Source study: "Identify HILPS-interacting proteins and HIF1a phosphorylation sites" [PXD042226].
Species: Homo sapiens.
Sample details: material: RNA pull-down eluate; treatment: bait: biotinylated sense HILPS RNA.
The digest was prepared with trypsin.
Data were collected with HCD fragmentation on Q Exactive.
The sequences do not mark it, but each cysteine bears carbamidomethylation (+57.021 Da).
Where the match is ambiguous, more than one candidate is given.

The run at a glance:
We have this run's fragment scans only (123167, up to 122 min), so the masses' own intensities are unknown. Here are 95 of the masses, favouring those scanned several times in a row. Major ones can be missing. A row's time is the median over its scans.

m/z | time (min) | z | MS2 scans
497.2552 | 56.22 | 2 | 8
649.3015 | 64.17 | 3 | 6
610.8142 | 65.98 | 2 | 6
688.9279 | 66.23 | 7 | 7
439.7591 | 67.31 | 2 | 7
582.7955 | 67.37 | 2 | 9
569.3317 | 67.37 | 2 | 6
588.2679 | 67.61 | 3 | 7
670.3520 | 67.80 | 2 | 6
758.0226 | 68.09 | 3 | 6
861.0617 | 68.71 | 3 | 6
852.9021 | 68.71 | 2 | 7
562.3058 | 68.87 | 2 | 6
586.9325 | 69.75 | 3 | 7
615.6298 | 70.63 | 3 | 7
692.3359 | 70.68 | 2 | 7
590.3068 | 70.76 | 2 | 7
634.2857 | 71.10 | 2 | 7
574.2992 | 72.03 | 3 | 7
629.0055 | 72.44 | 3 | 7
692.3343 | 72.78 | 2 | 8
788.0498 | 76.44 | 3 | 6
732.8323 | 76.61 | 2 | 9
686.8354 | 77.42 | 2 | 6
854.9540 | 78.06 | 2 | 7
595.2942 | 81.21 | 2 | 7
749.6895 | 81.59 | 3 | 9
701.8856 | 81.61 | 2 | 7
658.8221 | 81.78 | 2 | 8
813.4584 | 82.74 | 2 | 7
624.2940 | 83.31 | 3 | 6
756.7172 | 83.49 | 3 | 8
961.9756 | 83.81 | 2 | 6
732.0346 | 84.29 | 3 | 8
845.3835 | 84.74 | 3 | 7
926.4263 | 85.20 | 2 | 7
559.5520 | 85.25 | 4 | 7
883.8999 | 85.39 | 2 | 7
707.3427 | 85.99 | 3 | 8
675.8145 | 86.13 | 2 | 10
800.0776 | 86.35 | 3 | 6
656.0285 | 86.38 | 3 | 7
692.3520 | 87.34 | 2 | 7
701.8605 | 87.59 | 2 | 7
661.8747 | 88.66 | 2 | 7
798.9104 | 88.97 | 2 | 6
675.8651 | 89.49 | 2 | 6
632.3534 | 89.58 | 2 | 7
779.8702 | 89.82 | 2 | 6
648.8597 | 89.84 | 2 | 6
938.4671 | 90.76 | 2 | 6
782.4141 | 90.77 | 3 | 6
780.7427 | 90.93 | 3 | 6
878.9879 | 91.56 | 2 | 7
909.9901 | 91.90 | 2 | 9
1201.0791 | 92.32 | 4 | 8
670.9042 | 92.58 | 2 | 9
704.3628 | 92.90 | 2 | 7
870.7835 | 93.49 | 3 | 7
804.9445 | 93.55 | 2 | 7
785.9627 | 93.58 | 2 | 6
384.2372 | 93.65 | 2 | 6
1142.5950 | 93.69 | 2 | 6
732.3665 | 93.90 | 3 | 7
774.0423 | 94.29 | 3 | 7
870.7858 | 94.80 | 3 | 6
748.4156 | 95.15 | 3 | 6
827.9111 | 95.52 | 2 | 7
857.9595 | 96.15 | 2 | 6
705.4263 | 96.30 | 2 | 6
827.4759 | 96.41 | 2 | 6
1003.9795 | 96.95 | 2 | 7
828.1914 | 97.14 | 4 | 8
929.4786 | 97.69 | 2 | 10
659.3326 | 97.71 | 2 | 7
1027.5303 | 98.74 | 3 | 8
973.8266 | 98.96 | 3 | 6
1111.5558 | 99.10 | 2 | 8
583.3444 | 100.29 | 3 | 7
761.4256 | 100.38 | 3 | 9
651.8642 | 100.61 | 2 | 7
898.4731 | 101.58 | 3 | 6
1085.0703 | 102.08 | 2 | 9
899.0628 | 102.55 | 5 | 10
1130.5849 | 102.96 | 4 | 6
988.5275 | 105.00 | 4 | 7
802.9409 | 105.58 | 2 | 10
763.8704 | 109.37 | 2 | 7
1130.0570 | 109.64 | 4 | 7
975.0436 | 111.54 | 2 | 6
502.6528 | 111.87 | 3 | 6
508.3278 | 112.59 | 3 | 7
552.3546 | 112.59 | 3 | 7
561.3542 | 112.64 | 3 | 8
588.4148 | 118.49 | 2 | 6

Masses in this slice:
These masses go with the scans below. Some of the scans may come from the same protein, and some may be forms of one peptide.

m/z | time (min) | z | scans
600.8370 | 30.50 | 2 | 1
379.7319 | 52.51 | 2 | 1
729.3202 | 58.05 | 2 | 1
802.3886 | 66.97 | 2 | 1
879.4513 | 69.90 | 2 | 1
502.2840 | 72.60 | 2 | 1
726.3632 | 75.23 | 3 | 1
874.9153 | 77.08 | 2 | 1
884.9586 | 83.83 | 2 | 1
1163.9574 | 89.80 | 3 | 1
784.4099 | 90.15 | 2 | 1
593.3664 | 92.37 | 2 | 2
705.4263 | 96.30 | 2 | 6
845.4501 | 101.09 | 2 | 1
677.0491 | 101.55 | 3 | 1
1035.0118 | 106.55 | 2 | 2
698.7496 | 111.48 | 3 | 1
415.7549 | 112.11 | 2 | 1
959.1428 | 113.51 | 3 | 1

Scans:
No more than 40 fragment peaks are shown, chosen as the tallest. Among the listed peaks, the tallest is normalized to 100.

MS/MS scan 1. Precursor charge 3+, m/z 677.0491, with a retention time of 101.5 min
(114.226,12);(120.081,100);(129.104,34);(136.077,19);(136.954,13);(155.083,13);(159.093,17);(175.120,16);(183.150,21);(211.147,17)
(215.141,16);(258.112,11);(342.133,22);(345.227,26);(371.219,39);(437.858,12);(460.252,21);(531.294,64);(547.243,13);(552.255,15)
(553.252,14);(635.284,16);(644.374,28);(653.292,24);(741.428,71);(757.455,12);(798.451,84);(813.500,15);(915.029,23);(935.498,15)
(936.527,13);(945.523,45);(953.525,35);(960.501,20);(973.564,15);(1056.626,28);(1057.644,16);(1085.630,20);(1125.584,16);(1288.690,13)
Best hit: EAGFLRPVTIFGPIADVAR (confidence 99%)
Source protein: Tight junction protein 1 (TJP1, Q07157)
Matched peaks: imm. F (120.081); y8 (798.451); y7 (741.428); y5 (531.294); y9 (945.523); y7++ (371.219); b9-H2O (953.525); y6 (644.374); y3 (345.227); y17++ (915.029); y4 (460.252); int(PI-CO) (183.150); int(PI) (211.147); y1 (175.120); int(TI) (215.141); int(GP) (155.083); b3 (258.112)

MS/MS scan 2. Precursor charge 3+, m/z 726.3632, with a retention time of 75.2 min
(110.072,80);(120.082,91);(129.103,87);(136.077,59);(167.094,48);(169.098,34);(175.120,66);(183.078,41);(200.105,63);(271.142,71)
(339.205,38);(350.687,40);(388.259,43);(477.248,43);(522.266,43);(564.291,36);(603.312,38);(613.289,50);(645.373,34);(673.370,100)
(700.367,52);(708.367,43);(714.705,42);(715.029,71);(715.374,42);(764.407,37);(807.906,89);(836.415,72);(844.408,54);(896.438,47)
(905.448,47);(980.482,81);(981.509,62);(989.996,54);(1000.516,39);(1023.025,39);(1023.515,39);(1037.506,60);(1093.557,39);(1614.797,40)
Best hit: unknown

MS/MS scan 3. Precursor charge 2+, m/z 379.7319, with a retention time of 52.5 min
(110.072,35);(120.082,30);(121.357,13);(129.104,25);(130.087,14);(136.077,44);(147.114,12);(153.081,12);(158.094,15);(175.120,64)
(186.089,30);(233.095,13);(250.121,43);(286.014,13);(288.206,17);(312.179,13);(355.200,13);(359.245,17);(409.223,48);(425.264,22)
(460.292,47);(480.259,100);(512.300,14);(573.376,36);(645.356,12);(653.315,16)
Best hit: ANITAIR (confidence 90%)
Source protein: T-complex protein 1 subunit gamma (CCT3, P49368) (or a close relative)
Matched peaks: y1 (175.120); y4 (460.292); y5 (573.376); b2 (186.089); y2 (288.206); y3 (359.245); a2 (158.094)

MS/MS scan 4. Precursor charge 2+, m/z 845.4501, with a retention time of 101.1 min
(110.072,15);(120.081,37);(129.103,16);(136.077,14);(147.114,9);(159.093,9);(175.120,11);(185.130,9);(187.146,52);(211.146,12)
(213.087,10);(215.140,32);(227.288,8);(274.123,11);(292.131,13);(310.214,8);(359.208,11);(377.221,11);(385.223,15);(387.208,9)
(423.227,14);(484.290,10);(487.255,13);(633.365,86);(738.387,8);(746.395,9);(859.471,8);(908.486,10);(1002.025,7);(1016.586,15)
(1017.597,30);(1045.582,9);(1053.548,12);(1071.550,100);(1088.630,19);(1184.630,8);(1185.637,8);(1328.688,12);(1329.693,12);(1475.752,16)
Best hit: TIFGSIPDIFDVHTK (confidence 99%)
Source protein: Protein ECT2 (ECT2, Q9H8V3)
Matched peaks: y9 (1071.550); a2 (187.146); imm. F (120.081); b2 (215.140); y1-H2O (129.103); y13 (1475.752); imm. H (110.072); y3 (385.223); int(FGS) (292.131); y12 isotope (1329.693); y9-H2O (1053.548); y12 (1328.688); int(IP) (211.146); int(PD) (213.087); y4 (484.290); y6 (746.395); y1 (147.114); y7 (859.471); y13++ (738.387); y10 isotope (1185.637); y10 (1184.630)

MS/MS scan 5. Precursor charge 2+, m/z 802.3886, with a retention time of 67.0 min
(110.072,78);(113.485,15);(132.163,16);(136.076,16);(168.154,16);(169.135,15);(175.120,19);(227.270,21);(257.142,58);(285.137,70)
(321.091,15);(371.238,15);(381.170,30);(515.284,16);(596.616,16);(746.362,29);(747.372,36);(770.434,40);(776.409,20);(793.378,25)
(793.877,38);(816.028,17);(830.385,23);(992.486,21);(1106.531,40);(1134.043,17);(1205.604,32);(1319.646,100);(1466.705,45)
Best hit: HFNVNTDYQNPVR (confidence 99%)
Source protein: Tudor domain-containing protein 3 (TDRD3, Q9H7E2)
Matched peaks: y11 (1319.646); imm. H (110.072); b2 (285.137); a2 (257.142); y12 (1466.705); y9 (1106.531); parent-NH3++ (793.877); y10 (1205.604); b3-H2O (381.170); parent-H2O++ (793.378); y8 (992.486); y6 (776.409); y1 (175.120); imm. Y (136.076); y3 (371.238)

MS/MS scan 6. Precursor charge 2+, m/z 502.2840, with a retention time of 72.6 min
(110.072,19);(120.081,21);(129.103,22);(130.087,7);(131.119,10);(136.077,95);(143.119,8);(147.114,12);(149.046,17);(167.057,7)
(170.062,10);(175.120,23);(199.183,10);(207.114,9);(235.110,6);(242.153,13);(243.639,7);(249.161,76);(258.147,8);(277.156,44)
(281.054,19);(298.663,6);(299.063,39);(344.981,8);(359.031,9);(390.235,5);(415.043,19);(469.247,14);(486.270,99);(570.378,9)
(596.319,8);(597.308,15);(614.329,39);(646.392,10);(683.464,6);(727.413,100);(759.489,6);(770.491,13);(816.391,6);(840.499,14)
Best hit: YILNDLPR (confidence 98%)
Source protein: Doublecortin domain-containing protein 1 (DCDC1, M0R2J8)
Matched peaks: y6 (727.413); b4-H2O (486.270); imm. Y (136.077); a2 (249.161); b2 (277.156); y5 (614.329); y1 (175.120); y5-NH3 (597.308); y7 (840.499); y5-H2O (596.319); y5-H2O++ (298.663)

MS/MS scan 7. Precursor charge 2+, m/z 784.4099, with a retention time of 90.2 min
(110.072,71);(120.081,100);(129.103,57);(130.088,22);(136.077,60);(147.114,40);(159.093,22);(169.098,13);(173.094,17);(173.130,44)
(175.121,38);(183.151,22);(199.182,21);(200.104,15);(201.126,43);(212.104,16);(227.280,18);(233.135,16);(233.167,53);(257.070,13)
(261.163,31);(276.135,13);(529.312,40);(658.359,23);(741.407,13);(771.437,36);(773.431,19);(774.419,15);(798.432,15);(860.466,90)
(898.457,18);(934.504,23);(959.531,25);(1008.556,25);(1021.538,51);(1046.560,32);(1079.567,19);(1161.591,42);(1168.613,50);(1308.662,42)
Best hit: SLAQFSYLEPGSIR (confidence 99%)
Source protein: DNA polymerase epsilon catalytic subunit A (POLE, Q07864)
Matched peaks: imm. F (120.081); imm. Y (136.077); y9 (1021.538); y10 (1168.613); a2 (173.130); b2 (201.126); y5 (529.312); y1 (175.121); y7 (771.437); y6 (658.359); y8 (934.504)

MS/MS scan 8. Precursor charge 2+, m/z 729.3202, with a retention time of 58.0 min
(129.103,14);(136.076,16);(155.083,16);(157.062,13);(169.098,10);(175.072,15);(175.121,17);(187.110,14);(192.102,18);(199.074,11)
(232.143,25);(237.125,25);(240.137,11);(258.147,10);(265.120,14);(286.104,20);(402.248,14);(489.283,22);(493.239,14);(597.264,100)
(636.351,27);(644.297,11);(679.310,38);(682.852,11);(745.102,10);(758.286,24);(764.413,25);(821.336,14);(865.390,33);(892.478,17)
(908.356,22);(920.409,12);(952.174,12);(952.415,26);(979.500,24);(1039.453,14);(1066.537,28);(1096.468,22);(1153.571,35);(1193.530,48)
Best hit: YTPGSSWGESSSGR (confidence 99%)
Source protein: Trinucleotide repeat-containing gene 6A protein (TNRC6A, Q8NDV7)
Matched peaks: y12++ (597.264); y12 (1193.530); y7 (679.310); y8 (865.390); y9 (952.415); a2 (237.125); y2 (232.143); y11 (1096.468); y1 (175.121); int(PG) (155.083); imm. Y (136.076); int(SS) (175.072); b2 (265.120); y10 (1039.453); y5 (493.239); int(SS-H2O) (157.062)

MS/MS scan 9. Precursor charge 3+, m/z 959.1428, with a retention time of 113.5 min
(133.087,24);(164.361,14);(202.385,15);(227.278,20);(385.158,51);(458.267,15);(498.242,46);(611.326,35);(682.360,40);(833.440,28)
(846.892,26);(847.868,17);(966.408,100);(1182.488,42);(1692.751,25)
Best hit: CLQ(-nh3)ILAAGLFLPGSVGITDPCESGNFR (confidence 40%)
Source protein: Interleukin enhancer-binding factor 2 (ILF2, Q12905), if the peptide is right
Matched peaks: y8 (966.408); b3 (385.158); b4 (498.242); y10 (1182.488); b6 (682.360); b5 (611.326); y16++ (846.892); y16 (1692.751)

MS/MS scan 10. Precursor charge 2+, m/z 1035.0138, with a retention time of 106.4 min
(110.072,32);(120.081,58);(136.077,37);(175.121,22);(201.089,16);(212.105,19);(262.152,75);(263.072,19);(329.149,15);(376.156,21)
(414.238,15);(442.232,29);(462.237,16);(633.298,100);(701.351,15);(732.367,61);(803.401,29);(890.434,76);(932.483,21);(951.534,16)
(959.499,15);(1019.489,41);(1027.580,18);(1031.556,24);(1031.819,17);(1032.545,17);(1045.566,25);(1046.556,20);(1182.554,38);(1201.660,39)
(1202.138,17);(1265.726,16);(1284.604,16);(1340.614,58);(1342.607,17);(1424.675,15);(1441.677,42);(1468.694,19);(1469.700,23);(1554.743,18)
Best hit: MVEHSQSSYGLGFVASGRR selected as M+1 (confidence 35%)
Matched peaks: imm. F (120.081); imm. Y (136.077); imm. H (110.072); y1 (175.121); y15-NH3 (1554.743)

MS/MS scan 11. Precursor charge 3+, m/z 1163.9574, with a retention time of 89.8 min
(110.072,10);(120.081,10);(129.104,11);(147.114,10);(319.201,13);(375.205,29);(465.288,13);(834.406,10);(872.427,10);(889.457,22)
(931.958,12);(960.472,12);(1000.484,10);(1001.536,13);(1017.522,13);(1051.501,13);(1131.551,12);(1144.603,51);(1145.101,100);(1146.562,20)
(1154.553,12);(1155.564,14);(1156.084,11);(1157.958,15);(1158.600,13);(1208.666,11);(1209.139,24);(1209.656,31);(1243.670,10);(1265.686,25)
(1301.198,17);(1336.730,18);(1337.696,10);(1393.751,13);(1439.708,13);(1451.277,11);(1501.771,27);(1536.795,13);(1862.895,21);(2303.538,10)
Best hit: IFNITDNAAIKPGTPLYAAHFRPGQ(deam)YVDVTAK (confidence 70%)
Source protein: Large ribosomal subunit protein uL3m (MRPL3, P09001), if the peptide is right
Matched peaks: y21++ (1145.101); b3 (375.205); y28++ (1501.771); y23++ (1265.686); y22++ (1209.139); b8 (889.457); y25++ (1336.730); y24++ (1301.198); parent-H2O+++ (1157.958); y26++ (1393.751); b28++ (1536.795); y18++ (1017.522); y3 (319.201); b9 (960.472); y27++ (1451.277); y1-H2O (129.104); b13-H2O (1337.696); imm. H (110.072); b8-NH3 (872.427); imm. F (120.081); y1 (147.114)

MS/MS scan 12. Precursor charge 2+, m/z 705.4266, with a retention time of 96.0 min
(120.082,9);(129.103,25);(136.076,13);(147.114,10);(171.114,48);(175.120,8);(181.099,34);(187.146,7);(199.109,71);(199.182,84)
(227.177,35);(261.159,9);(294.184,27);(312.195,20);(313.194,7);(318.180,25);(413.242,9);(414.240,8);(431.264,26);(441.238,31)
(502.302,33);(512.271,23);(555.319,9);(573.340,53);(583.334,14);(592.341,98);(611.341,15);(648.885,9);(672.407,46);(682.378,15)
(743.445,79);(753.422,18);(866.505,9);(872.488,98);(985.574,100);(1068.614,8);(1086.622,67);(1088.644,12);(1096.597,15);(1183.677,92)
Best hit: ILPTLEAVAALGNK (confidence 99%)
Source protein: Interleukin enhancer-binding factor 2 (ILF2, Q12905)
Matched peaks: y10 (985.574); y12++ (592.341); y9 (872.488); y12 (1183.677); a2 (199.182); y8 (743.445); int(PT) (199.109); y11 (1086.622); y6 (573.340); int(AV) (171.114); y7 (672.407); b2 (227.177); int(PT-H2O) (181.099); y5 (502.302); int(PTLE) (441.238); int(LPT-H2O) (294.184); y4 (431.264); y3 (318.180); y1-H2O (129.103); int(PTLEA) (512.271); int(LPT) (312.195); int(PTLEAV) (611.341); y12-H2O++ (583.334); y1 (147.114); y2 (261.159); y13++ (648.885); int(LEAV) (413.242); y4-NH3 (414.240); y11-H2O (1068.614)

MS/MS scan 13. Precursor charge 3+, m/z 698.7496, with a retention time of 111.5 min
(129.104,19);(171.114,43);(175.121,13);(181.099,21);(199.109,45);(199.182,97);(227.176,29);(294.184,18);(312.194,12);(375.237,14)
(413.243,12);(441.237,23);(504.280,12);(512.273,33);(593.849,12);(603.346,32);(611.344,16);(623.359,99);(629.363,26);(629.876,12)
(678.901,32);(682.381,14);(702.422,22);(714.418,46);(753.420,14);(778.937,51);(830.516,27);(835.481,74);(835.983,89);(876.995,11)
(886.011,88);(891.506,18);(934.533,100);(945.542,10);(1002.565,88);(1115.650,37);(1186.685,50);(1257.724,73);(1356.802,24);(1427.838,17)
Relative to scan 12, the neutral mass is about 684.39 Da heavier. Shared peaks include that scan's b2. Moved by the same mass: scan 12's y2 to 945.542 (y8 here), y3 to 1002.565 (y9 here), y4 to 1115.650 (y10 here), y5 to 1186.685 (y11 here), y6 to 1257.724 (y12 here).
Best hit: ILPTLEAVAALGN(deam)KVVESLR (confidence 99%)
Source protein: Interleukin enhancer-binding factor 2 (ILF2, Q12905)
Matched peaks: y18++ (934.533); y18+++ (623.359); a2 (199.182); y16++ isotope (835.983); y17++ (886.011); y9 (1002.565); y16++ (835.481); y12 (1257.724); y15++ (778.937); y11 (1186.685); y14++ (714.418); int(PT) (199.109); int(AV) (171.114); y10 (1115.650); int(PTLEA) (512.273); y5 (603.346); y13++ (678.901); b2 (227.176); y7 (830.516); y12++ (629.363); y13 (1356.802); int(PTLE) (441.237); y6 (702.422); int(PT-H2O) (181.099); int(LPT-H2O) (294.184); y14 (1427.838); int(PTLEAV) (611.344); y3 (375.237); y1 (175.121); int(LEAV) (413.243); y11++ (593.849); int(LPT) (312.194); y4 (504.280); y17-H2O++ (876.995); y8 (945.542)

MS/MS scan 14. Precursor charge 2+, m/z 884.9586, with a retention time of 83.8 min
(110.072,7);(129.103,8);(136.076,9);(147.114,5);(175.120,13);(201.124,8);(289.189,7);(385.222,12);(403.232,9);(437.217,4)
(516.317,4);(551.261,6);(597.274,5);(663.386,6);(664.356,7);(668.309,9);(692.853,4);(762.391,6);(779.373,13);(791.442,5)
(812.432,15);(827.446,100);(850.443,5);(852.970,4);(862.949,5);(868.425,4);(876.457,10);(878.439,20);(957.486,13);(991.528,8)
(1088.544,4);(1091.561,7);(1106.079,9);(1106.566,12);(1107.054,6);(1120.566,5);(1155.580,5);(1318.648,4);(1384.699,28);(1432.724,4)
Best hit: DIRPGAAFEPTYIYR (confidence 99%)
Source protein: Ubiquitin carboxyl-terminal hydrolase 10 (USP10, Q14694)
Matched peaks: y14++ (827.446); y12 (1384.699); y6 (812.432); b9 (957.486); y1 (175.120); b3 (385.222); imm. Y (136.076); a2 (201.124); y13-NH3++ (762.391); b11 (1155.580); y8 (1088.544); y12++ (692.853); b12 (1318.648)

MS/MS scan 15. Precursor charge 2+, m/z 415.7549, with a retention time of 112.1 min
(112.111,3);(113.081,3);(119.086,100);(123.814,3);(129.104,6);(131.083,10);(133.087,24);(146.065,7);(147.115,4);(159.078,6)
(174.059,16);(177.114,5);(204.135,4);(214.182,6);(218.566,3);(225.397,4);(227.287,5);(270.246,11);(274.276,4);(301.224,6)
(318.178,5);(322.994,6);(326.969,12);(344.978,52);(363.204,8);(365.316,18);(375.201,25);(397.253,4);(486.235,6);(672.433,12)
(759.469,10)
Best hit: KRGLGGGGK selected as M+1 (confidence 80%)
Source protein: Choline O-acetyltransferase (CHAT, P28329), if the peptide is right
Matched peaks: y5 (375.201); y1-H2O (129.104); y4 (318.178); y2 (204.135); y1 (147.115)

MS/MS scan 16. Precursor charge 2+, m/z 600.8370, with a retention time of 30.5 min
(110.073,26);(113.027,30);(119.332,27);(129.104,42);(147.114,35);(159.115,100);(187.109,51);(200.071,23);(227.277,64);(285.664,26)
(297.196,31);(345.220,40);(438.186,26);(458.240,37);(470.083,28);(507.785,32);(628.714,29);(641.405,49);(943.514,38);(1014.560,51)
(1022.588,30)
Best hit: SVASSQPAKPTK (confidence 90%)
Source protein: Tight junction protein 1 (TJP1, Q07157)
Matched peaks: a2 (159.115); b2 (187.109); y10 (1014.560); y6 (641.405); y1-H2O (129.104); y3 (345.220); y9 (943.514); y1 (147.114); y10++ (507.785); int(PAK) (297.196)

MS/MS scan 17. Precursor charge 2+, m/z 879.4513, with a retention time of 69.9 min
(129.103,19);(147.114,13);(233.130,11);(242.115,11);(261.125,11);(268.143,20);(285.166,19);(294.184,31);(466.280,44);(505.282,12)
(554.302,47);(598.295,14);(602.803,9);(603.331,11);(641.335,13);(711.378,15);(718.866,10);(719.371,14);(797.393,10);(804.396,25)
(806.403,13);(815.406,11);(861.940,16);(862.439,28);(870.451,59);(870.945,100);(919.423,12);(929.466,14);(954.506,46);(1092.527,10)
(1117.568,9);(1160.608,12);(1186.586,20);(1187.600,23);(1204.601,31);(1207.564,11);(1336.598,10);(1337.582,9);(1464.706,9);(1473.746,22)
Best hit: QRPSEIKDYSPYFK (confidence 99%)
Source protein: Keratin, type I cytoskeletal 16 (KRT16, P08779) (or a close relative), a common contaminant
Matched peaks: parent-NH3++ (870.945); parent-H2O++ (870.451); y4 (554.302); b8 (954.506); b10 (1204.601); y2 (294.184); y6 (804.396); y12 (1473.746); b2-NH3 (268.143); b10-H2O (1186.586); y1-H2O (129.103); b2 (285.166); b6 (711.378); b5 (598.295); y1 (147.114); b13++ (806.403); y5 (641.335); y7 (919.423); y9 (1160.608); int(PY) (261.125); int(PY-CO) (233.130); y13++ (815.406); b13-H2O++ (797.393); b9 (1117.568); b12 (1464.706); b10++ (602.803)

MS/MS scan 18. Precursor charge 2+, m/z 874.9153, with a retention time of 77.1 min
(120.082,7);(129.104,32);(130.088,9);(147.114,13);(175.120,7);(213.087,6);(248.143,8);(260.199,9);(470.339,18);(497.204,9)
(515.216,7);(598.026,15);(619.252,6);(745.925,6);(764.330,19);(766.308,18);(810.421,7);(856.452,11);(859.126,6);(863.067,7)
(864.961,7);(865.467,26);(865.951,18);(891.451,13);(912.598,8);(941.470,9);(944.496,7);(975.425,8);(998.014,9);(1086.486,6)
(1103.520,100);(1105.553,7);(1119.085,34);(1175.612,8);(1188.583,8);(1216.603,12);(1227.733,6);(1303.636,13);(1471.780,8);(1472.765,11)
Best hit: ESQTSIPDYFYDRK (confidence 90%)
Source protein: Tudor domain-containing protein 3 (TDRD3, Q9H7E2)
Matched peaks: y8 (1103.520); y1-H2O (129.104); y1 (147.114); y10 (1303.636); y9 (1216.603); y1-NH3 (130.088); imm. F (120.082); b5-H2O (515.216); y8-NH3 (1086.486)

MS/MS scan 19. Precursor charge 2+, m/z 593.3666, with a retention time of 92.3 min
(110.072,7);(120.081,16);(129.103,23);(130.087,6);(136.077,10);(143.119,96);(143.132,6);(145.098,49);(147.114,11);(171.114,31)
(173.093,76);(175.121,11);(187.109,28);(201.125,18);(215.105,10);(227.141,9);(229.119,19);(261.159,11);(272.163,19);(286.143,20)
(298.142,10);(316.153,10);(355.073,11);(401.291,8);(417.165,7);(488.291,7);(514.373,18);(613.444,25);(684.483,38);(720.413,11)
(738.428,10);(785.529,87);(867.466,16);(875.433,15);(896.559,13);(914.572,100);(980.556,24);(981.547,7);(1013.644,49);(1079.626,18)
Best hit: TAVETAVLLLR (confidence 99%)
Source protein: T-complex protein 1 subunit gamma (CCT3, P49368)
Matched peaks: y8 (914.572); y7 (785.529); b2 (173.093); y9 (1013.644); a2 (145.098); y6 (684.483); y5 (613.444); b3 (272.163); int(VE) (229.119); y4 (514.373); int(VE-CO) (201.125); y8-H2O (896.559); y1 (175.121); y3 (401.291)
Further peaks fit a co-eluting peptide: GLDVDSLVIEHIQVNK (3+, m/z 593.66): y1 (147.114); b2 (171.114); y2 (261.159); b3 (286.143); y6 (738.428); y8 (980.556); y9 (1079.626)

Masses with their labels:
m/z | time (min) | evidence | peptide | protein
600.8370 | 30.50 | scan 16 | SVASSQPAKPTK | TJP1
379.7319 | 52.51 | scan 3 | ANITAIR | CCT3 (or a close relative)
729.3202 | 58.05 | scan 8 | YTPGSSWGESSSGR | TNRC6A
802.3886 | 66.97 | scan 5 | HFNVNTDYQNPVR | TDRD3
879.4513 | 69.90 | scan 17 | QRPSEIKDYSPYFK | KRT16 (or a close relative), a contaminant
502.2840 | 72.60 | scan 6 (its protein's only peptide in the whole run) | YILNDLPR | DCDC1 (rests on one peptide)
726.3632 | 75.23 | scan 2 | unassigned | -
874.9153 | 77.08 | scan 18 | ESQTSIPDYFYDRK | TDRD3
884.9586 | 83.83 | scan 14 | DIRPGAAFEPTYIYR | USP10
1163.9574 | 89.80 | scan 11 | IFNITDNAAIKPGTPLYAAHFRPGQ(deam)YVDVTAK (uncertain) | MRPL3, if the peptide is right
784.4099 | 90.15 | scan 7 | SLAQFSYLEPGSIR | POLE
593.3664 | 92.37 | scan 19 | TAVETAVLLLR | CCT3
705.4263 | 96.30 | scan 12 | ILPTLEAVAALGNK | ILF2
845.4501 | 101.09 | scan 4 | TIFGSIPDIFDVHTK | ECT2
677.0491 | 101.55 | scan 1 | EAGFLRPVTIFGPIADVAR | TJP1
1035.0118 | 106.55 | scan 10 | MVEHSQSSYGLGFVASGRR selected as M+1 (only a guess) | -
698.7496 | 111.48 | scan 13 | ILPTLEAVAALGN(deam)KVVESLR | ILF2
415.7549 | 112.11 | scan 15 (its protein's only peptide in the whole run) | KRGLGGGGK selected as M+1 (uncertain) | CHAT, if the peptide is right (rests on one peptide)
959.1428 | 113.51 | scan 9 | CLQ(-nh3)ILAAGLFLPGSVGITDPCESGNFR (only a guess) | ILF2, if the peptide is right

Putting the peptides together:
- Scans 1 and 16: 2 peptides of Tight junction protein 1 (TJP1, Q07157). These scans cover residues 175-186 and 640-658 of its 1748 residues.
- Scans 3 and 19: 2 peptides of T-complex protein 1 subunit gamma (CCT3, P49368). These scans cover residues 307-313 and 508-518 of its 545 residues. 1 of the peptides could also come from a close relative.
- Scans 5 and 18: 2 peptides of Tudor domain-containing protein 3 (TDRD3, Q9H7E2). These scans cover residues 444-457 and 474-486 of its 651 residues.
- Scans 12 and 13: 2 peptides of Interleukin enhancer-binding factor 2 (ILF2, Q12905). These scans cover residues 128-147 of its 390 residues. Scan 9 may belong here too.